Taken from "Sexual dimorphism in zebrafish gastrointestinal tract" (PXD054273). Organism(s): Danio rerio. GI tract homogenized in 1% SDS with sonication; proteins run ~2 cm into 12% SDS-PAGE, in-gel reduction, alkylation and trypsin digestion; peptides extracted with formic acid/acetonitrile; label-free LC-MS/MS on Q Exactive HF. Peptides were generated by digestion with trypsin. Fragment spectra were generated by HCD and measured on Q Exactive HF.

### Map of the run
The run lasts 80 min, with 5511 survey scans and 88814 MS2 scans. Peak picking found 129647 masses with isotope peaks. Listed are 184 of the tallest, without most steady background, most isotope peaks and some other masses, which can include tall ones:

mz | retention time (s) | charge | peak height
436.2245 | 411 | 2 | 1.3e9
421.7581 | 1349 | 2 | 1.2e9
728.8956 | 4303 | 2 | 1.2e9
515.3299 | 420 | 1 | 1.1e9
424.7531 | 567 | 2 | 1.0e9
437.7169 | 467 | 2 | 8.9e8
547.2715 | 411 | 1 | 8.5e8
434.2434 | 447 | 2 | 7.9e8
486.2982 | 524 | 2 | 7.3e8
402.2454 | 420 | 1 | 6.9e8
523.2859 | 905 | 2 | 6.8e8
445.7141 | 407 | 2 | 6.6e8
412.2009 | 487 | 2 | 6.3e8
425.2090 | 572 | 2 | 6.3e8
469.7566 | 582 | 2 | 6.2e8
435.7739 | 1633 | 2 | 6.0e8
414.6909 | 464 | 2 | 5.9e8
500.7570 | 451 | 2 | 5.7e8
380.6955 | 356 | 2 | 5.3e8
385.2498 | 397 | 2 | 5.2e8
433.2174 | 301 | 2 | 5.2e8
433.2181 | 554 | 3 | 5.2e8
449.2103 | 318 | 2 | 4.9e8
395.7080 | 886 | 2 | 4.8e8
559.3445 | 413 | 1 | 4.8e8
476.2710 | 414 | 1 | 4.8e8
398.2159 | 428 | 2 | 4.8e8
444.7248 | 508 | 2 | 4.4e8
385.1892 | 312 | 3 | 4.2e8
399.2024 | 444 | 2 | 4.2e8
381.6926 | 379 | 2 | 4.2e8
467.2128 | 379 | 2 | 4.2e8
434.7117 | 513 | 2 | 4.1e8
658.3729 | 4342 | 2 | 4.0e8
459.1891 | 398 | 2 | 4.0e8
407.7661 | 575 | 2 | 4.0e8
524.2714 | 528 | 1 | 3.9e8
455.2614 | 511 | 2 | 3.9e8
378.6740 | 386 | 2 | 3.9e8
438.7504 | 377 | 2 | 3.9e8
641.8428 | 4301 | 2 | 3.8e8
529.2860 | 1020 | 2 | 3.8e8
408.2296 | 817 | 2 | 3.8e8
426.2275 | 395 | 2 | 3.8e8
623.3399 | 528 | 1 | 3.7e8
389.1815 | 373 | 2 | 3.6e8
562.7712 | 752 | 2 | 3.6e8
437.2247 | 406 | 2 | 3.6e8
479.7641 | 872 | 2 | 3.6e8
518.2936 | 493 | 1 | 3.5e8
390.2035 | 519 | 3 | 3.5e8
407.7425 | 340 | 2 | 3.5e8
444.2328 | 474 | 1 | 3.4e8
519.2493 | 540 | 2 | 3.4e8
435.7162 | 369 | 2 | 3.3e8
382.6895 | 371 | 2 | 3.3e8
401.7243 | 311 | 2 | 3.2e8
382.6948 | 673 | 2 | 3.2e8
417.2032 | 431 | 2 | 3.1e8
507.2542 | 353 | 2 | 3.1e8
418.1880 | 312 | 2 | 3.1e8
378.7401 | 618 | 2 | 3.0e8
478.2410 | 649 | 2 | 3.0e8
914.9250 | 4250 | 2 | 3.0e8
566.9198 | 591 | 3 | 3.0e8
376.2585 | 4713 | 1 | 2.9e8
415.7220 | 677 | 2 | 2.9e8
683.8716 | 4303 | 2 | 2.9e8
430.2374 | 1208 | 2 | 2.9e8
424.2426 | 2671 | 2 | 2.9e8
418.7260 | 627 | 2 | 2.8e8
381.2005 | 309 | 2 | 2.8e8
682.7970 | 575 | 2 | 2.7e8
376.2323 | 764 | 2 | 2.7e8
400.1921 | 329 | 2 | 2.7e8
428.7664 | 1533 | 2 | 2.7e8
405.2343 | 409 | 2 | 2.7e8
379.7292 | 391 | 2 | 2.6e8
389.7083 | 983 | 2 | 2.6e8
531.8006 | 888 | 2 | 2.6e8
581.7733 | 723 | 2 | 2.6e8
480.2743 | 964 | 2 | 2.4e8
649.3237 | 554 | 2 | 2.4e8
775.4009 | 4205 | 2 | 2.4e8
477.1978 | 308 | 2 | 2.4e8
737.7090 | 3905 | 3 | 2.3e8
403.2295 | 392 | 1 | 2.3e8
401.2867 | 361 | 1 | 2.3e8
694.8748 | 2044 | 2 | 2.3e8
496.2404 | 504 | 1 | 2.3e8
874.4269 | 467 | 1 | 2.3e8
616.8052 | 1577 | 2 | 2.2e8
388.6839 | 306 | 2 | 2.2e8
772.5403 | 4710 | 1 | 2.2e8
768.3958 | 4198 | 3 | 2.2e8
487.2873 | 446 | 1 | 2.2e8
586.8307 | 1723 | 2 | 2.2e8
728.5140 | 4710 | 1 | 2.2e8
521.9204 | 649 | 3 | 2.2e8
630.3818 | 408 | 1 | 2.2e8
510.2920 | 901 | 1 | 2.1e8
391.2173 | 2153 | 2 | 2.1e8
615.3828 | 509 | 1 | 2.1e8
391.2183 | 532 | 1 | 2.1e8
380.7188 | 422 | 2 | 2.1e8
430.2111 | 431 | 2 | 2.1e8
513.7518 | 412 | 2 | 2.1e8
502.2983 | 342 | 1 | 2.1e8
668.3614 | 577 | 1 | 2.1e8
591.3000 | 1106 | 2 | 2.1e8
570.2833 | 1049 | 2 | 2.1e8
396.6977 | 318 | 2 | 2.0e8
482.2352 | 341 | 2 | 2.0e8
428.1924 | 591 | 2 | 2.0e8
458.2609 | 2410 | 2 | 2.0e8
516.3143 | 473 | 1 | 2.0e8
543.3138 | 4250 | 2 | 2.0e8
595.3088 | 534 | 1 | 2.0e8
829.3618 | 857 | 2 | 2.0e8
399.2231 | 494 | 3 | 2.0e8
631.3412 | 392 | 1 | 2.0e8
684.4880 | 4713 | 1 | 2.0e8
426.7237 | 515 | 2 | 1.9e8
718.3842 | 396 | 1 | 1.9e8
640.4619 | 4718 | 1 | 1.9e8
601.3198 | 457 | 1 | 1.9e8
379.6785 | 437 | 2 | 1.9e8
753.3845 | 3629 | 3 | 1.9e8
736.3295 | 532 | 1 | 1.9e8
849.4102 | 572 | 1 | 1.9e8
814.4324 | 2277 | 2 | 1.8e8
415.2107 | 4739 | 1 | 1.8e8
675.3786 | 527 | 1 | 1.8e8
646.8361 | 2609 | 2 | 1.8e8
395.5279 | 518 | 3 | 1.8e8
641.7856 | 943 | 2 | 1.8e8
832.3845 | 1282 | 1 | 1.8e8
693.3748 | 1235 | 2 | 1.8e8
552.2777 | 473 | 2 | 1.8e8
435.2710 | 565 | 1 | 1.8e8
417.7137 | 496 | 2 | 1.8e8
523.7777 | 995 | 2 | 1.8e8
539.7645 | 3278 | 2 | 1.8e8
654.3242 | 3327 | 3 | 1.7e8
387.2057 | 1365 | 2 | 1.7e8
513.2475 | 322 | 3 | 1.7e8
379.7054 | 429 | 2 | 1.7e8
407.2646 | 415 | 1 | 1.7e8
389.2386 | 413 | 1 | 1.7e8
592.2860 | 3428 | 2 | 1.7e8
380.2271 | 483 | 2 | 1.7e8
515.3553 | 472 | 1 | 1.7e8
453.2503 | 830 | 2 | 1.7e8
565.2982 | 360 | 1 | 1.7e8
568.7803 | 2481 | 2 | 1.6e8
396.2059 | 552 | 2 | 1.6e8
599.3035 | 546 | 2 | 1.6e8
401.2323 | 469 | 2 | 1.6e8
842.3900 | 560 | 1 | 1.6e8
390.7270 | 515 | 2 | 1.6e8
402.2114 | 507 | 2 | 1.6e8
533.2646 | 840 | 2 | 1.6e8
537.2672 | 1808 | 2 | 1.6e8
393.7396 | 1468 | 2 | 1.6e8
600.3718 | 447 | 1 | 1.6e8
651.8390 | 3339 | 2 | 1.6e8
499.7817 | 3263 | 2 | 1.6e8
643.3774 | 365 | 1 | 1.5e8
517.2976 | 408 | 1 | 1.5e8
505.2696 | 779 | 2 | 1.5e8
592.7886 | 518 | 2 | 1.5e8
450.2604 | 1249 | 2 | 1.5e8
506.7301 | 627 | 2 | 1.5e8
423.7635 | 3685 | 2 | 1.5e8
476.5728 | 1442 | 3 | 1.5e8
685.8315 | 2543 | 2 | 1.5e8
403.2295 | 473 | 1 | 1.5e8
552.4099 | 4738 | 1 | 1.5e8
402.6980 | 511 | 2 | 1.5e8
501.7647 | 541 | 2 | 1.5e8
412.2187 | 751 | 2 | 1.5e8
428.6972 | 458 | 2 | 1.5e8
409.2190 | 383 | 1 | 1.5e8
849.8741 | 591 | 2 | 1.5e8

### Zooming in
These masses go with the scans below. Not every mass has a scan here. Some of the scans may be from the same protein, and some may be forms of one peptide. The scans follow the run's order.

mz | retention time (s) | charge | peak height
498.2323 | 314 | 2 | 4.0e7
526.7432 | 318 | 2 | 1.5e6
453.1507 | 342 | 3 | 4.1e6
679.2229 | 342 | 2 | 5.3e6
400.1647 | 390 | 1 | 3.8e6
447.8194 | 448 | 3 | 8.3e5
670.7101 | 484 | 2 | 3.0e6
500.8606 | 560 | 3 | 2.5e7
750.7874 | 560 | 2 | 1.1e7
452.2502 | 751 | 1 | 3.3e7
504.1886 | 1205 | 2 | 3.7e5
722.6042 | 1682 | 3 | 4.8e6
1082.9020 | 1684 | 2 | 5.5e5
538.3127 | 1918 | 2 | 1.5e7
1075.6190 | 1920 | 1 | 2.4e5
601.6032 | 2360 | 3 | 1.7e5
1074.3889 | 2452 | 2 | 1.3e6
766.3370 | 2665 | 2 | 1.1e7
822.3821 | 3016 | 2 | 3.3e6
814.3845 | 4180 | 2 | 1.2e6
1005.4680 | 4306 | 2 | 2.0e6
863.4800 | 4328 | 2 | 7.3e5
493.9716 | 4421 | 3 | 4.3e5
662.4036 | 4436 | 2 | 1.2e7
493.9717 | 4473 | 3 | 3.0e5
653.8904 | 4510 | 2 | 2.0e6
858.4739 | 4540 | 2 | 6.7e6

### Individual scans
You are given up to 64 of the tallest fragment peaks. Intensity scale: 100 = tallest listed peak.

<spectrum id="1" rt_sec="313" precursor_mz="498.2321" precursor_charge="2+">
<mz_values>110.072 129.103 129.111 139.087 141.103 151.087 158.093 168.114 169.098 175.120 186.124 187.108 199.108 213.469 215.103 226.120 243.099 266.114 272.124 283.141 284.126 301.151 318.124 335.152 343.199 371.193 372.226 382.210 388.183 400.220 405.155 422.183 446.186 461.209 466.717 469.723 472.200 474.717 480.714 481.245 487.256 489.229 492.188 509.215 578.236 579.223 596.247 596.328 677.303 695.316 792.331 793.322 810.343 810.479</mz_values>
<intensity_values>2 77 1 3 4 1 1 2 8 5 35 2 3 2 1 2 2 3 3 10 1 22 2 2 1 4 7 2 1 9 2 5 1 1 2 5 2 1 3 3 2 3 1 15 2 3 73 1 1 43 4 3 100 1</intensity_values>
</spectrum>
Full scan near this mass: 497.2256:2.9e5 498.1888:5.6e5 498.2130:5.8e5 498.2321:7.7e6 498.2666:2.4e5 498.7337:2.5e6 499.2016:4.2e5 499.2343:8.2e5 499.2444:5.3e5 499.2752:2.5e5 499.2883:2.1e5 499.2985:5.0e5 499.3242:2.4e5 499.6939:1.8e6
Fragment ions: y_1 +R (175.120) | y_2 +C(cam) (335.152) | y_3 +S (422.183) | y_4 +S (509.215) | y_5 +S (596.247) | y_6 +V (695.316) | y_7 +D (810.343) | y_8^2 +K (469.723) | b_2 +GK (186.124) | b_3 +D (301.151) | b_4 +V (400.220) | b_5 +S (487.256) | y_1-NH3 (158.093) | y_2-NH3 (318.124) | y_3-NH3 (405.155) | y_4-NH3 (492.188) | y_5-H2O (578.236) | y_5-NH3 (579.223) | y_6-H2O (677.303) | y_7-H2O (792.331) | y_7-NH3 (793.322) | y_8-NH3^2 (461.209) | b_2-H2O (168.114) | b_2-NH3 (169.098) | b_3-H2O (283.141) | b_3-NH3 (284.126) | b_4-H2O (382.210) | a_4 (372.226) | prec-H2O^2 (489.229) | int(VS) (187.108) | int(DV) (215.103) | int(KDV) (343.199)
Top candidate: GKDVSSSC(cam)R
ID confidence: 0.99
Source protein: Venom phosphodiesterase CdcPDE (LOC100536156, A0AC58HZM9)

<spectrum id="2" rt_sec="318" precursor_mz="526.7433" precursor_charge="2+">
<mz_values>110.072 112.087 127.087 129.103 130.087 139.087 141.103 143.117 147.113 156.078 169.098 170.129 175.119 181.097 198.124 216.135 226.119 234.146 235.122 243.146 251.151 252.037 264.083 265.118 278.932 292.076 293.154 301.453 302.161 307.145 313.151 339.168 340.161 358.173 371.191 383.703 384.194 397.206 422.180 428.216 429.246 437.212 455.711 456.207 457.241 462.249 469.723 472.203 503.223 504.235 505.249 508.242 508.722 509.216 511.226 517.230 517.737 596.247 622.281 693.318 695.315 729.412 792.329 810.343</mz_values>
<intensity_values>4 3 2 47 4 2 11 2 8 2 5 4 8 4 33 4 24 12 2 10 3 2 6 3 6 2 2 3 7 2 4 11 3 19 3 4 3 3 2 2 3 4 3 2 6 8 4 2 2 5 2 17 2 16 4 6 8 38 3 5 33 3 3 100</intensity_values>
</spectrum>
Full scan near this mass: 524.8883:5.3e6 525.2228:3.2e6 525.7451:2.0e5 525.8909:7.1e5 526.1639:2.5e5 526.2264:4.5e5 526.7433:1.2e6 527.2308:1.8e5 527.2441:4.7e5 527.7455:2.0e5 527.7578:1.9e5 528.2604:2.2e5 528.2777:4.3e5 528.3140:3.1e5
Compared with scan 1, the neutral mass is about 57.02 Da heavier. Shared peaks include that scan's y_1, y_3, y_4, y_5, y_6, y_7 and y_8^2. Shifted by that mass: scan 1's b_2 to 243.146, b_3 to 358.173, b_4 to 457.241.
Fragment ions: y_1 +R (175.119) | y_3 +SC(cam) (422.180) | y_4 +S (509.216) | y_5 +S (596.247) | y_6 +V (695.315) | y_7 +D (810.343) | y_8^2 +K (469.723) | b_2 +(cam)-GK (243.146) | b_3 +D (358.173) | b_4 +V (457.241) | y_7-H2O (792.329) | b_2-NH3 (226.119) | b_3-H2O (340.161) | a_4 (429.246) | prec-H2O^2 (517.737) | imm(R-NH3) (112.087)
Top candidate: (cam)-GKDVSSSC(cam)R
ID confidence: 0.65
Other candidates: GK(cam)DVSSSC(cam)R (prob. 0.20)
Source protein: Venom phosphodiesterase CdcPDE (LOC100536156, A0AC58HZM9)

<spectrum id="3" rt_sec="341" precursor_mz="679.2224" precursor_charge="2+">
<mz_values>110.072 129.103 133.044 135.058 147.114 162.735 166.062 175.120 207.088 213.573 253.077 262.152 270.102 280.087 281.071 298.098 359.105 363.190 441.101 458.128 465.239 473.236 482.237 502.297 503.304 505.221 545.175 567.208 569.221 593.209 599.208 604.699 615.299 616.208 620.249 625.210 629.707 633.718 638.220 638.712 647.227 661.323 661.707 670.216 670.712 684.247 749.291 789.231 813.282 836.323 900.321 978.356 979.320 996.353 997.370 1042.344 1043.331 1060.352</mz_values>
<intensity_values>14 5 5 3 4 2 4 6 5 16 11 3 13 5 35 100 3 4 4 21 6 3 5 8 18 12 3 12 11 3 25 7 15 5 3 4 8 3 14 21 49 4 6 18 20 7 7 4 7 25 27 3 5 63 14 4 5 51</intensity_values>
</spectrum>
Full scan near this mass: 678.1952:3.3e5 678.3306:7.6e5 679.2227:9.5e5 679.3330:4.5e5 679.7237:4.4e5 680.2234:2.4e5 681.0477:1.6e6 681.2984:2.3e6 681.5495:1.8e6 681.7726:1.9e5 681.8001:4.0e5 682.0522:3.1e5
Fragment ions: y_1 +R (175.120) | y_2 +S (262.152) | y_4 +C(cam)M(ox) (569.221) | y_5 +D (684.247) | y_6 +E (813.282) | y_7 +S (900.321) | y_8 +C(cam) (1060.352) | y_9^2 +H (599.208) | b_2 +C(cam)H (298.098) | b_3 +C(cam) (458.128) | b_6 +SED (789.231) | y_4-CH4SO (505.221) | y_5-CH4SO (620.249) | y_6-CH4SO (749.291) | y_7-CH4SO (836.323) | y_8-CH4SO (996.353) | y_8-H2O (1042.344) | y_8-NH3 (1043.331) | y_9-CH4SO^2 (567.208) | b_2-H2O (280.087) | a_1 (133.044) | a_2 (270.102) | prec-CH4SO^2 (647.227) | prec-H2O^2 (670.216) | prec-NH3^2 (670.712) | imm(H) (110.072)
Top candidate: C(cam)HC(cam)SEDC(cam)M(ox)SR
ID confidence: 0.99
Source protein: Venom phosphodiesterase CdcPDE (LOC100536156, A0AC58HZM9)

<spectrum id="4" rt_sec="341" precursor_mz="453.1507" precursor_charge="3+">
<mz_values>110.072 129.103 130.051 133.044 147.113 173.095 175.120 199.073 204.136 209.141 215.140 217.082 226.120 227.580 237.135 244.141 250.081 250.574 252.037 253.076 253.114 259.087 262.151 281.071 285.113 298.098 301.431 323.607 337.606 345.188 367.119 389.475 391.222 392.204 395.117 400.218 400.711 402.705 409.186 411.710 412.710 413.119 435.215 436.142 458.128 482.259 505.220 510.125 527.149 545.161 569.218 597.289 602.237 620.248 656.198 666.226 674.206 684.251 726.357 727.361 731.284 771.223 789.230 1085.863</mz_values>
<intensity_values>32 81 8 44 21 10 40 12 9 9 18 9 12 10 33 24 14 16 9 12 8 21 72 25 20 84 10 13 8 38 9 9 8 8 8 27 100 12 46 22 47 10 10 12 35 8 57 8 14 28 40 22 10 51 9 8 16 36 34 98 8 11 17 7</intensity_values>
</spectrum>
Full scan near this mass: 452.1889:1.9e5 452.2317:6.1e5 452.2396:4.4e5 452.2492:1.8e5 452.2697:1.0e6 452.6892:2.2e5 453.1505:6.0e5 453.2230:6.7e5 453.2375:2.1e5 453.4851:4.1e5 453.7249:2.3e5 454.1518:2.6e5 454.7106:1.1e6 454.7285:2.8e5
The same neutral mass as scan 3, at another charge and at about the same time. Recurring here: scan 3's b_2, b_3, b_6, y_1, y_2, y_4 and y_5.
Fragment ions: y_1 +R (175.120) | y_2 +S (262.151) | y_3 +M(ox) (409.186) | y_4 +C(cam) (569.218) | y_4^2 (285.113) | y_5 +D (684.251) | b_2 +C(cam)H (298.098) | b_3 +C(cam) (458.128) | b_4 +S (545.161) | b_5 +E (674.206) | b_5^2 (337.606) | b_6 +D (789.230) | b_6^2 (395.117) | y_2-H2O (244.141) | y_3-CH4SO (345.188) | y_4-CH4SO (505.220) | y_4-CH4SO^2 (253.114) | y_5-CH4SO (620.248) | b_4-H2O (527.149) | b_5-H2O (656.198) | b_6-H2O (771.223) | a_1 (133.044) | imm(H) (110.072)
Top candidate: C(cam)HC(cam)SEDC(cam)M(ox)SR
ID confidence: 0.99
Source protein: Venom phosphodiesterase CdcPDE (LOC100536156, A0AC58HZM9)

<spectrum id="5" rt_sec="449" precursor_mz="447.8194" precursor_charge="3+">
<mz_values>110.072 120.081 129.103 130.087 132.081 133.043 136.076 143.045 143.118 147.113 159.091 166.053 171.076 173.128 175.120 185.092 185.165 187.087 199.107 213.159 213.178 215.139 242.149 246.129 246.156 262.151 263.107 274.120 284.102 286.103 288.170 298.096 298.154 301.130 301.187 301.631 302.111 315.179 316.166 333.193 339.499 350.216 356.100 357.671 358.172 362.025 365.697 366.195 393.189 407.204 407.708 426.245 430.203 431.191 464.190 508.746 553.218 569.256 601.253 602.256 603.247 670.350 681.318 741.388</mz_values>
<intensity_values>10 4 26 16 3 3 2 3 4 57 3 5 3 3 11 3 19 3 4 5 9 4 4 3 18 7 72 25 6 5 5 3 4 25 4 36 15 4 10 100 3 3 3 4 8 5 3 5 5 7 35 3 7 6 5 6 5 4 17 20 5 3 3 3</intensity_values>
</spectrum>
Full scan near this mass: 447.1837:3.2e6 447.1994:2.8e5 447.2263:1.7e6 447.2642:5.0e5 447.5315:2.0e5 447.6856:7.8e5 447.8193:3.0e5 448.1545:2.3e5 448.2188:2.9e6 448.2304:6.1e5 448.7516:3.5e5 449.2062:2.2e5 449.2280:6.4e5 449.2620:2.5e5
Relative to scan 3, this peptide measures about 15.99 Da lighter. Shared peaks include scan 3's b_2, y_1 and y_2. Shifted by that mass: that scan's y_4 to 553.218.
Fragment ions: y_1 +R (175.120) | y_2 +S (262.151) | y_3 +M (393.189) | y_4 +C(cam) (553.218) | b_2 +C(cam)H (298.096) | a_1 (133.043) | imm(H) (110.072)
Top candidate: C(cam)HC(cam)SEDC(cam)MSR
ID confidence: 0.90
Source protein: Venom phosphodiesterase CdcPDE (LOC100536156, A0AC58HZM9)

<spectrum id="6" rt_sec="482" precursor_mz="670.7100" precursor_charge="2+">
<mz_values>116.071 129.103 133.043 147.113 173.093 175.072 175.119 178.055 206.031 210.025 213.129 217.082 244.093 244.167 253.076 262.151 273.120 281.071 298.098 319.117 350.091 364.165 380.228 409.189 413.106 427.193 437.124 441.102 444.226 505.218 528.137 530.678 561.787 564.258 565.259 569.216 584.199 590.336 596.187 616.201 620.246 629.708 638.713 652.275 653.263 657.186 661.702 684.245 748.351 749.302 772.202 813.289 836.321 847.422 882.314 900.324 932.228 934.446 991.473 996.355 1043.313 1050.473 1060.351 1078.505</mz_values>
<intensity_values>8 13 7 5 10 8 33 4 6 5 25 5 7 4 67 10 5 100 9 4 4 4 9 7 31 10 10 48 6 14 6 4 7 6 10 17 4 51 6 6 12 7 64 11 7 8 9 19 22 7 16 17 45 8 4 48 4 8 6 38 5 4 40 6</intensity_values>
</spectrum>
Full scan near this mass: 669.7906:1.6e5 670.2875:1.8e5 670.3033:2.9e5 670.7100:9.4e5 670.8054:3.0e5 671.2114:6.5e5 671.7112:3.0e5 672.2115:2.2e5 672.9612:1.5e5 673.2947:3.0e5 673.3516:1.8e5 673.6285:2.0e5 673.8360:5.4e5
Relative to scan 3, this peptide measures about 17.02 Da lighter. Shared peaks include scan 3's y_1, y_2, y_4, y_5, y_6, y_7 and y_8. Shifted by that mass: scan 3's b_2 to 281.071, b_3 to 441.102, b_6 to 772.202.
Fragment ions: y_1 +R (175.119) | y_2 +S (262.151) | y_3 +M(ox) (409.189) | y_4 +C(cam) (569.216) | y_5 +D (684.245) | y_6 +E (813.289) | y_7 +S (900.324) | y_8 +C(cam) (1060.351) | y_8^2 (530.678) | b_2 +C(pyrocam)H (281.071) | b_3 +C(cam) (441.102) | b_4 +S (528.137) | b_6 +ED (772.202) | b_7 +C(cam) (932.228) | y_4-CH4SO (505.218) | y_5-CH4SO (620.246) | y_7-CH4SO (836.321) | y_7-H2O (882.314) | y_8-CH4SO (996.355) | a_2 (253.076) | a_3 (413.106) | prec-CH4SO^2 (638.713) | prec-H2O^2 (661.702) | int(SE) (217.082) | int(HC(cam)) (298.098) | imm(C(cam)) (133.043)
Top candidate: C(pyrocam)HC(cam)SEDC(cam)M(ox)SR
ID confidence: 0.75
Source protein: Venom phosphodiesterase CdcPDE (LOC100536156, A0AC58HZM9), if the peptide is right

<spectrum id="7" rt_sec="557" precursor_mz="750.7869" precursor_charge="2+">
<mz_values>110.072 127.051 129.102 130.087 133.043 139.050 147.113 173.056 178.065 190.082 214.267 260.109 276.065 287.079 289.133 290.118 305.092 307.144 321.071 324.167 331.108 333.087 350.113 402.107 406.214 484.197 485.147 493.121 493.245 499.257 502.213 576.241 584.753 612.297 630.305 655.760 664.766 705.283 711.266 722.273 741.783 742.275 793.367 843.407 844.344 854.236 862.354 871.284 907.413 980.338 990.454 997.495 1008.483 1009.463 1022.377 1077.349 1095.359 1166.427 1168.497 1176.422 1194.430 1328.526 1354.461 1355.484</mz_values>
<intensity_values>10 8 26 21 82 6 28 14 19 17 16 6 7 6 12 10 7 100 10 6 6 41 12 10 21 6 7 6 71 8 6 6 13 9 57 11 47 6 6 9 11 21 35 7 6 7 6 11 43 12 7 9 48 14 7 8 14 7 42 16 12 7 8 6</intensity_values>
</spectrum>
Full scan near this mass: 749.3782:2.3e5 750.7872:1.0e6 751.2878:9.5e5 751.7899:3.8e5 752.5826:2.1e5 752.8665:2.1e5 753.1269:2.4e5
Fragment ions: y_1 +K (147.113) | y_2 +C(cam) (307.144) | y_3 +V (406.214) | y_4 +S (493.245) | y_5 +H (630.305) | y_6 +Y (793.367) | y_7 +N (907.413) | y_9 +C(cam)T (1168.497) | y_9^2 (584.753) | y_10 +C(cam) (1328.526) | y_10^2 (664.766) | y_11^2 +D (722.273) | b_2 +GD (173.056) | b_3 +C(cam) (333.087) | b_4 +C(cam) (493.121) | b_7 +TNY (871.284) | b_9 +HS (1095.359) | b_10 +V (1194.430) | b_11 +C(cam) (1354.461) | y_1-H2O (129.102) | y_1-NH3 (130.087) | y_2-H2O (289.133) | y_2-NH3 (290.118) | y_5-H2O (612.297) | y_8-H2O (990.454) | y_9-NH3^2 (576.241) | y_10-H2O^2 (655.760) | b_7-NH3 (854.236) | b_9-H2O (1077.349) | b_10-H2O (1176.422) | a_3 (305.092) | prec-H2O^2 (741.783) | prec-NH3^2 (742.275) | int(VC(cam)) (260.109) | int(DC(cam)) (276.065) | int(C(cam)C(cam)) (321.071) | int(HSV) (324.167) | int(HSVC(cam)) (484.197) | imm(H) (110.072) | imm(C(cam)) (133.043)
Top candidate: GDC(cam)C(cam)TNYHSVC(cam)K
ID confidence: 0.99
Source protein: Venom phosphodiesterase CdcPDE (LOC100536156, A0AC58HZM9)

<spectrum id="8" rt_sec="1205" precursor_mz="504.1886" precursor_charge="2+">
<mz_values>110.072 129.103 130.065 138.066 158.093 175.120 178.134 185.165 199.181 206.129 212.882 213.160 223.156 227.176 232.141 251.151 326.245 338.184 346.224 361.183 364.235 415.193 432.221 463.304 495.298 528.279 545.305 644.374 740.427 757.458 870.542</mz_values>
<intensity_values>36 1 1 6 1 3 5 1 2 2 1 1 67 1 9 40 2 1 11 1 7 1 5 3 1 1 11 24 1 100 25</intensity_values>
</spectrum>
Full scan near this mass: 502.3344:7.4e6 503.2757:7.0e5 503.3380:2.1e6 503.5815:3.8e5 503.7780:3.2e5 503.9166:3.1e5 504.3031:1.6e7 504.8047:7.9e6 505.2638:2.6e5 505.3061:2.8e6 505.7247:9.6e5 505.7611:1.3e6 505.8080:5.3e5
Fragment ions: no assignments
Top candidate: no reliable match

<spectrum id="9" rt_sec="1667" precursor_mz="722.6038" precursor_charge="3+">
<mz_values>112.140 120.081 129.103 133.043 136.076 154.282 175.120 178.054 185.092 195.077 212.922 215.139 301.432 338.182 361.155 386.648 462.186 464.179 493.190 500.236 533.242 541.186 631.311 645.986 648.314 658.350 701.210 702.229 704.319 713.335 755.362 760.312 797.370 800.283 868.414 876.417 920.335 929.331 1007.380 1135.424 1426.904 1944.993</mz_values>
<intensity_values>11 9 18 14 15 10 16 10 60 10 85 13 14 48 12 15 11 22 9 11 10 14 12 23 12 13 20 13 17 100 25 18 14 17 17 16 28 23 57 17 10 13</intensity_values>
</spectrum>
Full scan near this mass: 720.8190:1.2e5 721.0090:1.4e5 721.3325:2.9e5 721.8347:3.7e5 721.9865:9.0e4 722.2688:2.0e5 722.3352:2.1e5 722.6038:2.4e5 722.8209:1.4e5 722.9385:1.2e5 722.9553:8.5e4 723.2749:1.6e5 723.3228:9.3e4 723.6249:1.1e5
Fragment ions: y_1 +R (175.120) | y_2 +Y (338.182) | y_5 +C(cam)FD (760.312) | y_6 +C(cam) (920.335) | y_7 +S (1007.380) | y_8 +Q (1135.424) | b_4 (541.186) | b_5 +C(cam) (701.210) | b_6 +V (800.283) | b_7 +E (929.331) | a_1 (133.043) | imm(F) (120.081) | imm(Y) (136.076)
Top candidate: C(cam)DHQC(cam)VETQSC(cam)C(cam)FDYR picked at isotope +1
ID confidence: 0.99
Source protein: Venom phosphodiesterase CdcPDE (LOC100536156, A0AC58HZM9)

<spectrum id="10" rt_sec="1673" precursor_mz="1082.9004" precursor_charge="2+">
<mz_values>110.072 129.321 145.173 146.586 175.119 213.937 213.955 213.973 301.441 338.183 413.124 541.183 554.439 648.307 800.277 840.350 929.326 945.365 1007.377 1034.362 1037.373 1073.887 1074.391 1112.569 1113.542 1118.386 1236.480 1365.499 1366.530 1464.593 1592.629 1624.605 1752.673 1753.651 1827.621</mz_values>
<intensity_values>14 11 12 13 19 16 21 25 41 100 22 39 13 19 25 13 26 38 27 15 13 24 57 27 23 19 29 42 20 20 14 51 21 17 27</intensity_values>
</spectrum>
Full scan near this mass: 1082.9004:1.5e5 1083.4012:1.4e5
Fragment ions: y_1 +R (175.119) | y_2 +Y (338.183) | y_7 (1007.377) | y_9 +TQ (1236.480) | y_11 +VE (1464.593) | y_12 +C(cam) (1624.605) | y_13 +Q (1752.673) | y_14^2 +H (945.365) | b_3 +C(cam)DH (413.124) | b_4 +Q (541.183) | b_6 +C(cam)V (800.277) | b_7 +E (929.326) | b_14 (1827.621) | prec-H2O^2 (1073.887) | prec-NH3^2 (1074.391) | imm(H) (110.072)
Top candidate: C(cam)DHQC(cam)VETQSC(cam)C(cam)FDYR
ID confidence: 0.99
Source protein: Venom phosphodiesterase CdcPDE (LOC100536156, A0AC58HZM9)

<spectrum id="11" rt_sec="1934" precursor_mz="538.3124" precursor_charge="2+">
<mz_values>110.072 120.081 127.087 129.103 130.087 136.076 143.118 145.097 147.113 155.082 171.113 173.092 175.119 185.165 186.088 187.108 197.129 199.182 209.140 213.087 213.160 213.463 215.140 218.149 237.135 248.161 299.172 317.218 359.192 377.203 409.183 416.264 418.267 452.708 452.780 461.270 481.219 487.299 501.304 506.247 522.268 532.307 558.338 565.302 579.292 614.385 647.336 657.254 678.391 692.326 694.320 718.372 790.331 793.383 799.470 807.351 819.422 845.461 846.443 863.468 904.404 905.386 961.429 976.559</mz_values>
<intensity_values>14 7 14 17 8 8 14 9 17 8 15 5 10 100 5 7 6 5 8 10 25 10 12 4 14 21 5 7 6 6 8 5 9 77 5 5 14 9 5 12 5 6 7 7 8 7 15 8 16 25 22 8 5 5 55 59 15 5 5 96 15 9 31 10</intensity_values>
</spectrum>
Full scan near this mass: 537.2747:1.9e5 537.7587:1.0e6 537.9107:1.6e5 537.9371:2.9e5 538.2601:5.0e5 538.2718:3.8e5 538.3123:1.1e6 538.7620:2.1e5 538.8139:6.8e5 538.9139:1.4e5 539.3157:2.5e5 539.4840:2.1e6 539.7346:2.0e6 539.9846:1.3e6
Fragment ions: y_1 +K (147.113) | y_3 +GL (317.218) | y_4 +T (418.267) | y_5 +M(ox) (565.302) | y_6 +L (678.391) | y_8 +GQ (863.468) | y_9 +I (976.559) | b_2 +VI (213.160) | y_1-H2O (129.103) | y_1-NH3 (130.087) | y_5-CH4SO (501.304) | y_6-CH4SO (614.385) | y_8-CH4SO (799.470) | y_8-H2O (845.461) | y_8-NH3 (846.443) | a_2 (185.165) | int(IGQ) (299.172)
Top candidate: VIGQLM(ox)TGLK
ID confidence: 0.99
Source protein: Venom phosphodiesterase CdcPDE (LOC100536156, A0AC58HZM9)
Looks chimeric with: HVGDLGNVTADASGVAK (3+, m/z 537.61): y_2 (218.149) | b_2 (237.135) | b_4 (409.183) | y_5 (461.270) | b_5 (522.268) | y_6 (532.307) | b_6 (579.292) | y_7 (647.336) | y_8 (718.372) | y_9 (819.422)

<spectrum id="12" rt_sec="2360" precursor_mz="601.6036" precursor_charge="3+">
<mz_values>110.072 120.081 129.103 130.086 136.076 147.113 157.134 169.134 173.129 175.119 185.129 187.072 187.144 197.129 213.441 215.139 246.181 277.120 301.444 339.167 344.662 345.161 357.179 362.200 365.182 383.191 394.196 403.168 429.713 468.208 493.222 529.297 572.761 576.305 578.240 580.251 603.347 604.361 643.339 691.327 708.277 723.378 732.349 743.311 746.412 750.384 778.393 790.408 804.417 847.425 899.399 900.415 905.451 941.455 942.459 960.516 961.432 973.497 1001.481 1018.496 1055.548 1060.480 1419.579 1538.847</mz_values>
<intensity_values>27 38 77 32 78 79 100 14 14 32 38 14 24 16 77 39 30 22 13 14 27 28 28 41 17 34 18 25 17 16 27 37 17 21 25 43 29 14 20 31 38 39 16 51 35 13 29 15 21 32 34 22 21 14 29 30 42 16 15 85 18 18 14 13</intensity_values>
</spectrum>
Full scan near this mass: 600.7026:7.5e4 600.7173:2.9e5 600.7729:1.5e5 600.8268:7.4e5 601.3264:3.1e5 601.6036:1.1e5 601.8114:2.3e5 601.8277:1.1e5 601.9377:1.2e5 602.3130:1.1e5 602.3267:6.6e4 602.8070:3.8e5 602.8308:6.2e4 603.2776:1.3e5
Fragment ions: y_1 +R (175.119) | y_4 +ASC(cam) (493.222) | y_5 +S (580.251) | y_6 +Y (743.311) | y_8 +GV (899.399) | b_5 (708.277) | b_6^2 +P (403.168) | b_8 +VG (961.432) | b_9 +V (1060.480) | b_12^2 +YSA (691.327) | int(EPVG) (383.191) | imm(F) (120.081) | imm(Y) (136.076)
Top candidate: N(deam)RC(cam)FEPVGVYSASC(cam)R
ID confidence: 0.95
Source protein: Venom phosphodiesterase CdcPDE (LOC100536156, A0AC58HZM9)

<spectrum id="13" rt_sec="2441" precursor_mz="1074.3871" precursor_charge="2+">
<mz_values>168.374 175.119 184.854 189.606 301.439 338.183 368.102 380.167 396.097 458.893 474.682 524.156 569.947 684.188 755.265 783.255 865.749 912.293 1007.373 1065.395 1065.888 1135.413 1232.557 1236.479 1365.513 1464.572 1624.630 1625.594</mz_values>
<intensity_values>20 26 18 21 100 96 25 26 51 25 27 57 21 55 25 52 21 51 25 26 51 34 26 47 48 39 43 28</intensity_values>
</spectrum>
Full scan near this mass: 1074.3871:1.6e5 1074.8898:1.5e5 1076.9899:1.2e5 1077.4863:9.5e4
Against scan 10, the neutral mass is about 17.03 Da lighter. Recurring here: that scan's y_1, y_2, y_7, y_9, y_11 and y_12. Moved by the same mass: scan 10's b_3 to 396.097, b_4 to 524.156, b_6 to 783.255, b_7 to 912.293.
Fragment ions: y_1 +R (175.119) | y_2 +Y (338.183) | y_7 (1007.373) | y_9 +TQ (1236.479) | y_10 +E (1365.513) | y_11 +V (1464.572) | y_12 +C(cam) (1624.630) | b_3 +C(pyrocam)DH (396.097) | b_4 +Q (524.156) | b_5 +C(cam) (684.188) | b_6 +V (783.255) | b_7 +E (912.293) | a_3 (368.102) | a_6 (755.265)
Top candidate: C(pyrocam)DHQC(cam)VETQSC(cam)C(cam)FDYR
ID confidence: 0.70
Source protein: Venom phosphodiesterase CdcPDE (LOC100536156, A0AC58HZM9), if the peptide is right

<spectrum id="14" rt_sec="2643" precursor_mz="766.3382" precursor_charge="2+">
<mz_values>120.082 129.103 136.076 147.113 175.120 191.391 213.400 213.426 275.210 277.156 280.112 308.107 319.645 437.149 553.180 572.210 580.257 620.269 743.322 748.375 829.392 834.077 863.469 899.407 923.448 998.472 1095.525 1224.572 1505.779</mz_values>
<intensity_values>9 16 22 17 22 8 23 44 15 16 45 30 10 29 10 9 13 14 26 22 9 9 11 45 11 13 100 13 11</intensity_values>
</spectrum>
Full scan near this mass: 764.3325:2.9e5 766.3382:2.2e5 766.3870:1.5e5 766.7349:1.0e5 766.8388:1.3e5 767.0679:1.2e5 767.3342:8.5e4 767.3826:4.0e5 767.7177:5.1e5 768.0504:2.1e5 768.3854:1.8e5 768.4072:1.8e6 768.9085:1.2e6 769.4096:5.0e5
Compared with scan 12, the neutral mass is about 271.13 Da lighter. Shared peaks include scan 12's y_1, y_5, y_6 and y_8. Moved by the same mass: that scan's b_5 to 437.149 (b_3 here).
Fragment ions: y_1 +R (175.120) | y_5 (580.257) | y_6 +Y (743.322) | y_8 +GV (899.407) | y_9 +V (998.472) | y_10 +P (1095.525) | y_11 +E (1224.572) | b_2 +C(cam)F (308.107) | b_3 +E (437.149) | a_2 (280.112) | imm(F) (120.082) | imm(Y) (136.076)
Top candidate: C(cam)FEPVGVYSASC(cam)R
ID confidence: 0.99
Source protein: Venom phosphodiesterase CdcPDE (LOC100536156, A0AC58HZM9)

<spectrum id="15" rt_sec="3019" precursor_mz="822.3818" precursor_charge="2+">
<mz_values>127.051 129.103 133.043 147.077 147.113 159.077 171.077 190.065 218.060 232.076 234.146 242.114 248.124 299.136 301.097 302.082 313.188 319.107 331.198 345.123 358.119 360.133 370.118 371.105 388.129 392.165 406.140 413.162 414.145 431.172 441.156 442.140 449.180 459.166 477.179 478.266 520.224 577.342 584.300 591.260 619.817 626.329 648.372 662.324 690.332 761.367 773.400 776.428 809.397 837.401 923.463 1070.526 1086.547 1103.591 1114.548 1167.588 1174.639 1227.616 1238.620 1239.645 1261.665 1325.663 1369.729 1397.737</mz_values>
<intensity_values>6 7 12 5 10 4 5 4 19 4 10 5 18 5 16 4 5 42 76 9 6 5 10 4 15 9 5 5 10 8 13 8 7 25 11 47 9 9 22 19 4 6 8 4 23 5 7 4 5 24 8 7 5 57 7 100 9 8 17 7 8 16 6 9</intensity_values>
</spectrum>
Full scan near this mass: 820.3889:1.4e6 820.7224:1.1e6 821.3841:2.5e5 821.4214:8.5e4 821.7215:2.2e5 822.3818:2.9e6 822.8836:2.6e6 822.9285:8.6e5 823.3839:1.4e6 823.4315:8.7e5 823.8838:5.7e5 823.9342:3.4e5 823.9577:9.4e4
Fragment ions: y_1 +K (147.113) | y_2 +S (234.146) | y_3 +P (331.198) | y_4 +F (478.266) | y_5 +V (577.342) | y_6 +A (648.372) | y_7 +Q (776.428) | y_8 +M(ox) (923.463) | y_9 +F (1070.526) | y_10 +P (1167.588) | y_10^2 (584.300) | y_11 +A (1238.620) | y_11^2 (619.817) | y_12 +S (1325.663) | b_2 +C(cam)G (218.060) | b_3 +T (319.107) | b_4 +S (406.140) | b_5 +A (477.179) | y_1-H2O (129.103) | y_3-H2O (313.188) | y_10-CH4SO (1103.591) | y_12-CH4SO (1261.665) | b_3-H2O (301.097) | b_4-H2O (388.129) | b_5-H2O (459.166) | a_1 (133.043) | a_2 (190.065) | a_5 (449.180) | int(GT) (159.077) | int(PFM(ox)) (392.165) | int(PFM(ox)Q) (520.224) | int(PFM(ox)QA) (591.260) | int(PFM(ox)QAV) (690.332)
Top candidate: C(cam)GTSAPFM(ox)QAVFPSK
ID confidence: 0.99
Source protein: Venom phosphodiesterase CdcPDE (LOC100536156, A0AC58HZM9)

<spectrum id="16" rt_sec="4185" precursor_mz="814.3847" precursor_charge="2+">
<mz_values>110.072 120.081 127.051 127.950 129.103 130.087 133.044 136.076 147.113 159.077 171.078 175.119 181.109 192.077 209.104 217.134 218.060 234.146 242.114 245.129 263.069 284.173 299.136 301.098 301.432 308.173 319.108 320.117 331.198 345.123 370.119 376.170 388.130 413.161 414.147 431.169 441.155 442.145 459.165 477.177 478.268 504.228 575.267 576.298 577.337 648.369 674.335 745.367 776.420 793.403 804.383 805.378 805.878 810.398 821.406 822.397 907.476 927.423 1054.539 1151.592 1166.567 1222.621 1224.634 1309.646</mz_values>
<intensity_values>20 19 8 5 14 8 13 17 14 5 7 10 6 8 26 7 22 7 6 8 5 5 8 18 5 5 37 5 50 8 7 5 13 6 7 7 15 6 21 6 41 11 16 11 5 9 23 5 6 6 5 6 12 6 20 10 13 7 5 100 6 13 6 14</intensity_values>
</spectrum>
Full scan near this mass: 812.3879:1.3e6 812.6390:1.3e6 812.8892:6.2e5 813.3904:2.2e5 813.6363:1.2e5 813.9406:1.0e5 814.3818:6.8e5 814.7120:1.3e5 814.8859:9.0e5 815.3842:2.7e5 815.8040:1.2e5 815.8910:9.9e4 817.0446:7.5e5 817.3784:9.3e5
Compared with scan 15, the neutral mass is about 15.99 Da lighter. Recurring here: that scan's b_5, y_1, y_2, y_3, y_4, y_5, y_6 and y_7. Moved by the same mass, divided by the ion's charge: that scan's y_8 to 907.476, y_9 to 1054.539, y_10 to 1151.592, y_10^2 to 576.298, y_11 to 1222.621.
Fragment ions: y_1 +K (147.113) | y_2 +S (234.146) | y_3 +P (331.198) | y_4 +F (478.268) | y_5 +V (577.337) | y_6 +A (648.369) | y_7 +Q (776.420) | y_8 +M (907.476) | y_9 +F (1054.539) | y_10 +P (1151.592) | y_10^2 (576.298) | y_11 +A (1222.621) | y_12 +S (1309.646) | b_2 +C(cam)G (218.060) | b_3 +T (319.108) | b_5 +SA (477.177) | y_1-H2O (129.103) | y_1-NH3 (130.087) | b_3-H2O (301.098) | b_4-H2O (388.130) | b_5-H2O (459.165) | a_1 (133.044) | prec-H2O^2 (805.378) | prec-NH3^2 (805.878) | int(GT) (159.077) | int(PF-CO) (217.134) | int(PF) (245.129) | int(PFM) (376.170) | int(PFMQ) (504.228) | int(PFMQA) (575.267) | int(PFMQAV) (674.335) | imm(F) (120.081)
Top candidate: C(cam)GTSAPFMQAVFPSK
ID confidence: 0.99
Source protein: Venom phosphodiesterase CdcPDE (LOC100536156, A0AC58HZM9)

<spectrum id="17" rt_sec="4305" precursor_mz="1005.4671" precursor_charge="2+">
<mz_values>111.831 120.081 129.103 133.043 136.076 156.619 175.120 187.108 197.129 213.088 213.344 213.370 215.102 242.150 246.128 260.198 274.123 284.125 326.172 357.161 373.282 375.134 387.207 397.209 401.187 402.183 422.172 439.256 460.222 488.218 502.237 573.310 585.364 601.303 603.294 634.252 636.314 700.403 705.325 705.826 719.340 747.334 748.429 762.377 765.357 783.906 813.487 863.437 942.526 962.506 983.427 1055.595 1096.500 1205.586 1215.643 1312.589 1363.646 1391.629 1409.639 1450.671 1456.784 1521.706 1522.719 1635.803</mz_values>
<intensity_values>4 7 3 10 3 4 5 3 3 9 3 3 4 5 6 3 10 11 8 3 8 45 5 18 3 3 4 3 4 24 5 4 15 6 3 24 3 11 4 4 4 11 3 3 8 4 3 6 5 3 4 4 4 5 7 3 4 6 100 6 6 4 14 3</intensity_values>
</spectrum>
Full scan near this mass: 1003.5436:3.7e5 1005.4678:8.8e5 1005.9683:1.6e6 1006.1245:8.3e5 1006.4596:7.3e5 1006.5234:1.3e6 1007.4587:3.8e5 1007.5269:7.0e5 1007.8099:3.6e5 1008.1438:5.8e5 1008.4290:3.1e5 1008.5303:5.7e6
Fragment ions: y_1 +R (175.120) | y_5 (636.314) | y_6 +E (765.357) | y_7 +W(diox) (983.427) | y_10 +SEL (1312.589) | y_11 +P (1409.639) | y_11^2 (705.325) | y_12 +L (1522.719) | y_13 +L (1635.803) | b_2 +DV (215.102) | b_3 +C(cam) (375.134) | b_4 +L (488.218) | b_5 +L (601.303) | y_11-H2O (1391.629) | a_2 (187.108) | a_4 (460.222) | a_5 (573.310) | int(C(cam)L-CO) (246.128) | int(C(cam)L) (274.123) | int(C(cam)LL) (387.207) | imm(C(cam)) (133.043) | y_11^2 iso1 (705.826)
Top candidate: DVC(cam)LLPSELW(diox)EC(cam)TSLR
ID confidence: 0.90
Source protein: Venom phosphodiesterase CdcPDE (LOC100536156, A0AC58HZM9)

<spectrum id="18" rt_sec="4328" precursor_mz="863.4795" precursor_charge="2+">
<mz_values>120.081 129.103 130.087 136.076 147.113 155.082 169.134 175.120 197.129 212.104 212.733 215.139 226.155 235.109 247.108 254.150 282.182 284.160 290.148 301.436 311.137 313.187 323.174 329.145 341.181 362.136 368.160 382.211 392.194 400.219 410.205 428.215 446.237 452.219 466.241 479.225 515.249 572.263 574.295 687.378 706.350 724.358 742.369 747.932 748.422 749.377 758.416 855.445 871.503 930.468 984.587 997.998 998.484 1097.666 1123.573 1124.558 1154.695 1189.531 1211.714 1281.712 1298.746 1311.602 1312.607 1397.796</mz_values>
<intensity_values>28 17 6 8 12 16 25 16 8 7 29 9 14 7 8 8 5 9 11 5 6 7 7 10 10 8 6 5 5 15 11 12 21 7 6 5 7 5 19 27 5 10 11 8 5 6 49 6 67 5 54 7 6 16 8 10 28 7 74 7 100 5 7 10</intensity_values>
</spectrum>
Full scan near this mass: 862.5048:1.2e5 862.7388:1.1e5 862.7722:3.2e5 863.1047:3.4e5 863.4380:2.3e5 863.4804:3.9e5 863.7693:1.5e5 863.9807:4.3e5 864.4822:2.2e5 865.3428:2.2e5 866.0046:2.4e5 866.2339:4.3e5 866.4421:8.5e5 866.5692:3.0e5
Fragment ions: y_1 +R (175.120) | y_2 +D (290.148) | y_4 +GV (446.237) | y_5 +Q (574.295) | y_6 +L (687.378) | y_7 +A (758.416) | y_8 +L (871.503) | y_9 +I (984.587) | y_10 +L (1097.666) | y_11 +G (1154.695) | y_12 +G (1211.714) | y_13 +S (1298.746) | y_14 +V (1397.796) | y_15^2 +P (747.932) | b_4 (329.145) | b_5 +V (428.215) | b_6 +S (515.249) | b_7 +G (572.263) | b_9 +GL (742.369) | b_10 +I (855.445) | y_13-NH3 (1281.712) | b_4-H2O (311.137) | b_5-H2O (410.205) | b_9-H2O (724.358) | a_5 (400.219) | int(GP) (155.082) | int(PV-CO) (169.134) | int(PV) (197.129) | int(GPV) (254.150) | int(PVS) (284.160) | int(ALQ) (313.187) | int(SGPV) (341.181)
Top candidate: SSGPVSGGLILALQGVDR
ID confidence: 0.99
Source protein: Venom phosphodiesterase CdcPDE (LOC100536156, A0AC58HZM9)

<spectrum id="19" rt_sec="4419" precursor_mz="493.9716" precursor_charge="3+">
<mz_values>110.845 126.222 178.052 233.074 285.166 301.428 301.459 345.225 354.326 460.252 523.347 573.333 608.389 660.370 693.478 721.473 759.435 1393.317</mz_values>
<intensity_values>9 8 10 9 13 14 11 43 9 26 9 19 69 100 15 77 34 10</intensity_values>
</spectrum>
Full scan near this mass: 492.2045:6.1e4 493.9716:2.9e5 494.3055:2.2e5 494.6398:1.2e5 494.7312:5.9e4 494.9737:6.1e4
Fragment ions: y_3 +GLR (345.225) | y_4 +D (460.252) | y_5 +L (573.333) | y_6 +S (660.370) | y_7 +V (759.435) | b_2 +RQ (285.166) | b_5 +PLL (608.389) | b_6 +L (721.473) | a_6 (693.478)
Top candidate: RQPLLLVSLDGLR
ID confidence: 0.99
Source protein: Venom phosphodiesterase CdcPDE (LOC100536156, A0AC58HZM9)

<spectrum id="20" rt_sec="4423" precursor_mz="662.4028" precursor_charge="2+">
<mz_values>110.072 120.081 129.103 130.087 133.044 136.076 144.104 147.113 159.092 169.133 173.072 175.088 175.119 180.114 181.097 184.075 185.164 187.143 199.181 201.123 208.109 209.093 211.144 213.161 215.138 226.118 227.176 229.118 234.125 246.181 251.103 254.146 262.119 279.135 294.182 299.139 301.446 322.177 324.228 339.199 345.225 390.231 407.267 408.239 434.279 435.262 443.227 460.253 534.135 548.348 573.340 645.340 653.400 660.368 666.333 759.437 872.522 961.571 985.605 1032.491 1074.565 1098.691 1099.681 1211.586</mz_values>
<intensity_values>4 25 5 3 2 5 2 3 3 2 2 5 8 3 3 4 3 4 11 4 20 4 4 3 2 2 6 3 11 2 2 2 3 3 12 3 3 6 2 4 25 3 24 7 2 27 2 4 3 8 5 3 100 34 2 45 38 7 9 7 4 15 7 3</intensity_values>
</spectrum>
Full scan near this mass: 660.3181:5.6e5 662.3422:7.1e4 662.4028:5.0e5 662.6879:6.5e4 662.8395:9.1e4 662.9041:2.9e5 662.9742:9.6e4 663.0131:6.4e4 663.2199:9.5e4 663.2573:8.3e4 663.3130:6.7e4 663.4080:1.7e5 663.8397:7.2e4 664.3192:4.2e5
Relative to scan 19, the neutral mass is about 156.10 Da lighter. The peaks in common include scan 19's y_3, y_4, y_5, y_6 and y_7.
Fragment ions: y_1 +R (175.119) | y_3 +GL (345.225) | y_4 +D (460.253) | y_5 +L (573.340) | y_6 +S (660.368) | y_7 +V (759.437) | y_8 +L (872.522) | y_9 +L (985.605) | y_10 +L (1098.691) | b_2 +QP (226.118) | y_4-NH3 (443.227) | b_2-H2O (208.109) | b_2-NH3 (209.093) | b_3-NH3 (322.177) | b_4-H2O (434.279) | b_4-NH3 (435.262) | b_5-NH3 (548.348) | b_9-H2O (961.571) | prec-H2O^2 (653.400) | int(LV-CO) (185.164) | int(LL-CO) (199.181) | int(SL) (201.123) | int(PL) (211.144) | int(LV) (213.161) | int(LL) (227.176) | int(LD) (229.118) | int(PLL) (324.228)
Top candidate: QPLLLVSLDGLR
ID confidence: 0.99
Source protein: Venom phosphodiesterase CdcPDE (LOC100536156, A0AC58HZM9)

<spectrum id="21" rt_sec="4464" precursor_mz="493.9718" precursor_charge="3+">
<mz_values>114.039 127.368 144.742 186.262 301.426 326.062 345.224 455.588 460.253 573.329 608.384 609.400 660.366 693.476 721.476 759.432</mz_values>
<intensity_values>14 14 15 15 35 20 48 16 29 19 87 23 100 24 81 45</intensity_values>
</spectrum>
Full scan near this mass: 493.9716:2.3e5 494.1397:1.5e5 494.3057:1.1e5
The same precursor as scan 19. The peaks in common include that scan's b_5, b_6, y_3, y_4, y_5, y_6 and y_7.
Fragment ions: y_3 +GLR (345.224) | y_4 +D (460.253) | y_5 +L (573.329) | y_6 +S (660.366) | y_7 +V (759.432) | b_5 (608.384) | b_6 +L (721.476) | a_6 (693.476)
Top candidate: RQPLLLVSLDGLR
ID confidence: 0.99
Source protein: Venom phosphodiesterase CdcPDE (LOC100536156, A0AC58HZM9)

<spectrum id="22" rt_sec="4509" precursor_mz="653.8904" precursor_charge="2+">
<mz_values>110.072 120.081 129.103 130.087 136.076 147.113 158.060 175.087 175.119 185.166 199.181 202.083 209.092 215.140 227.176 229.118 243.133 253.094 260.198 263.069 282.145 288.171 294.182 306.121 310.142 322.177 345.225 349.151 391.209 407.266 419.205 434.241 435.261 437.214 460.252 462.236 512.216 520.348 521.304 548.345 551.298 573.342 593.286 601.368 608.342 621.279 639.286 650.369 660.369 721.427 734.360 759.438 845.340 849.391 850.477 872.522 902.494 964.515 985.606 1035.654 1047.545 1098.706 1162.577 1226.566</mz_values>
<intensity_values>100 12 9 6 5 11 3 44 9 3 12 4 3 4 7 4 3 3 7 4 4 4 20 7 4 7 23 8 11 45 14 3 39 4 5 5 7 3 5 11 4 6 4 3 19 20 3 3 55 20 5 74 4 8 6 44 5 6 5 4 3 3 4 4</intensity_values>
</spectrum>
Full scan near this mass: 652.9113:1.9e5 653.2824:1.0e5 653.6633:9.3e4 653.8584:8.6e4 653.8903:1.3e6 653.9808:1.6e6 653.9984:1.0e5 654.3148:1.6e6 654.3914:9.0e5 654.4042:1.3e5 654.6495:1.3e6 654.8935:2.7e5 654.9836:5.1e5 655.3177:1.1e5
Compared with scan 20, the neutral mass is about 17.02 Da lighter. Recurring here: scan 20's y_1, y_3, y_4, y_5, y_6, y_7, y_8 and y_9. Moved by the same mass: that scan's b_2 to 209.092.
Fragment ions: y_1 +R (175.119) | y_3 +GL (345.225) | y_4 +D (460.252) | y_5 +L (573.342) | y_6 +S (660.369) | y_7 +V (759.438) | y_8 +L (872.522) | y_9 +L (985.606) | b_2 +(pyro)-QP (209.092) | b_3 +L (322.177) | b_4 +L (435.261) | b_5 +L (548.345) | a_3 (294.182) | a_4 (407.266) | a_5 (520.348)
Top candidate: (pyro)-QPLLLVSLDGLR
ID confidence: 0.99
Source protein: Venom phosphodiesterase CdcPDE (LOC100536156, A0AC58HZM9)

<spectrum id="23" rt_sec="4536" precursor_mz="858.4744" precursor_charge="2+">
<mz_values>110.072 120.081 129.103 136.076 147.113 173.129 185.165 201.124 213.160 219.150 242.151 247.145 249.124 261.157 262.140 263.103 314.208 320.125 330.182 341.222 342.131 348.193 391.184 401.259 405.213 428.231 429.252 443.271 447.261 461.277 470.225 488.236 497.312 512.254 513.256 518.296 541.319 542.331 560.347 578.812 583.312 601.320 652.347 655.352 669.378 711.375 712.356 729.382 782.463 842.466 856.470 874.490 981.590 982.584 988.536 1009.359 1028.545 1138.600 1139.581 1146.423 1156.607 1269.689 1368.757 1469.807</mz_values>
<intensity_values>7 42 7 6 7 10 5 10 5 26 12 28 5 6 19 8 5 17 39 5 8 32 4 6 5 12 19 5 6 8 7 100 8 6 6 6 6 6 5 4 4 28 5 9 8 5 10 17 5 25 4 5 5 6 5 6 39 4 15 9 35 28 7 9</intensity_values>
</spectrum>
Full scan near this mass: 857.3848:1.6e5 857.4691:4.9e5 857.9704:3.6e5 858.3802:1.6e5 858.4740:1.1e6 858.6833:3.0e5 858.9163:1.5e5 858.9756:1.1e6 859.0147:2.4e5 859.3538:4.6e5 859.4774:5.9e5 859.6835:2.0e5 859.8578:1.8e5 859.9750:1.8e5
Fragment ions: y_1 +K (147.113) | y_2 +D (262.140) | y_3 +E (391.184) | y_4 +P (488.236) | y_5 +L (601.320) | y_6 +Q (729.382) | y_7 +L (842.466) | y_8 +W (1028.545) | y_9 +Q (1156.607) | y_9^2 (578.812) | y_10 +L (1269.689) | y_11 +V (1368.757) | y_12 +T (1469.807) | b_2 +VF (247.145) | b_3 +T (348.193) | b_4 +V (447.261) | b_5 +L (560.347) | b_7 +QW (874.490) | y_1-H2O (129.103) | y_4-H2O (470.225) | y_5-H2O (583.312) | y_6-H2O (711.375) | y_6-NH3 (712.356) | y_9-H2O (1138.600) | y_9-NH3 (1139.581) | b_3-H2O (330.182) | b_4-H2O (429.252) | b_5-H2O (542.331) | b_7-H2O (856.470) | a_2 (219.150) | int(TV-CO) (173.129) | int(VL-CO) (185.165) | int(TV) (201.124) | int(VL) (213.160) | int(LQ) (242.151) | int(FT) (249.124) | int(TVL) (314.208) | int(VLQ) (341.222) | int(PED) (342.131) | int(LQW) (428.231) | int(FTVL) (461.277) | int(LQWL) (541.319) | imm(F) (120.081)
Top candidate: VFTVLQWLQLPEDK
ID confidence: 0.99
Source protein: Venom phosphodiesterase CdcPDE (LOC100536156, A0AC58HZM9)

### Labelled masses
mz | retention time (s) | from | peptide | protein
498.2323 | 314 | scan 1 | GKDVSSSC(cam)R | Venom phosphodiesterase CdcPDE (A0AC58HZM9)
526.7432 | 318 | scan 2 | (cam)-GKDVSSSC(cam)R (site uncertain) | Venom phosphodiesterase CdcPDE (A0AC58HZM9)
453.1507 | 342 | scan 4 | C(cam)HC(cam)SEDC(cam)M(ox)SR | Venom phosphodiesterase CdcPDE (A0AC58HZM9)
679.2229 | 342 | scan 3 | C(cam)HC(cam)SEDC(cam)M(ox)SR | Venom phosphodiesterase CdcPDE (A0AC58HZM9)
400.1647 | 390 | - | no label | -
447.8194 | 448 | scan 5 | C(cam)HC(cam)SEDC(cam)MSR | Venom phosphodiesterase CdcPDE (A0AC58HZM9)
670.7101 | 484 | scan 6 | C(pyrocam)HC(cam)SEDC(cam)M(ox)SR (uncertain) | Venom phosphodiesterase CdcPDE (A0AC58HZM9), if the peptide is right
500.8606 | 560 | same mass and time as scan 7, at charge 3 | GDC(cam)C(cam)TNYHSVC(cam)K | Venom phosphodiesterase CdcPDE (A0AC58HZM9)
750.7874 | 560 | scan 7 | GDC(cam)C(cam)TNYHSVC(cam)K | Venom phosphodiesterase CdcPDE (A0AC58HZM9)
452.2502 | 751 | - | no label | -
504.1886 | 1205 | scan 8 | no label | -
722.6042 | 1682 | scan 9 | C(cam)DHQC(cam)VETQSC(cam)C(cam)FDYR picked at isotope +1 | Venom phosphodiesterase CdcPDE (A0AC58HZM9)
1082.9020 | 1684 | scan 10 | C(cam)DHQC(cam)VETQSC(cam)C(cam)FDYR | Venom phosphodiesterase CdcPDE (A0AC58HZM9)
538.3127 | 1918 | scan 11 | VIGQLM(ox)TGLK | Venom phosphodiesterase CdcPDE (A0AC58HZM9)
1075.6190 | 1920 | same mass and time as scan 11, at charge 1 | VIGQLM(ox)TGLK | Venom phosphodiesterase CdcPDE (A0AC58HZM9)
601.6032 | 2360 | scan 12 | N(deam)RC(cam)FEPVGVYSASC(cam)R | Venom phosphodiesterase CdcPDE (A0AC58HZM9)
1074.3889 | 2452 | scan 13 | C(pyrocam)DHQC(cam)VETQSC(cam)C(cam)FDYR (uncertain) | Venom phosphodiesterase CdcPDE (A0AC58HZM9), if the peptide is right
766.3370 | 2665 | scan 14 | C(cam)FEPVGVYSASC(cam)R | Venom phosphodiesterase CdcPDE (A0AC58HZM9)
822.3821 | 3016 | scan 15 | C(cam)GTSAPFM(ox)QAVFPSK | Venom phosphodiesterase CdcPDE (A0AC58HZM9)
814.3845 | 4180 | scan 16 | C(cam)GTSAPFMQAVFPSK | Venom phosphodiesterase CdcPDE (A0AC58HZM9)
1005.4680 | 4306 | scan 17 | DVC(cam)LLPSELW(diox)EC(cam)TSLR | Venom phosphodiesterase CdcPDE (A0AC58HZM9)
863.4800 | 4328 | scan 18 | SSGPVSGGLILALQGVDR | Venom phosphodiesterase CdcPDE (A0AC58HZM9)
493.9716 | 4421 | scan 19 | RQPLLLVSLDGLR | Venom phosphodiesterase CdcPDE (A0AC58HZM9)
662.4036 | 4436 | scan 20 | QPLLLVSLDGLR | Venom phosphodiesterase CdcPDE (A0AC58HZM9)
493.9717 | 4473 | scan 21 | RQPLLLVSLDGLR | Venom phosphodiesterase CdcPDE (A0AC58HZM9)
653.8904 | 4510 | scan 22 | (pyro)-QPLLLVSLDGLR | Venom phosphodiesterase CdcPDE (A0AC58HZM9)
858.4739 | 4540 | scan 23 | VFTVLQWLQLPEDK | Venom phosphodiesterase CdcPDE (A0AC58HZM9)

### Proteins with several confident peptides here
- Scans 1, 2, 3, 4, 5, 7, 9, 10, 11, 12, 14, 15, 16, 17, 18, 19, 20, 21, 22 and 23: 13 peptides of Venom phosphodiesterase CdcPDE (LOC100536156, A0AC58HZM9). These scans cover residues 42-97, 108-129, 153-165, 185-199, 294-307 and 325-352 of its 857 residues. Scans 6 and 13 may belong here too.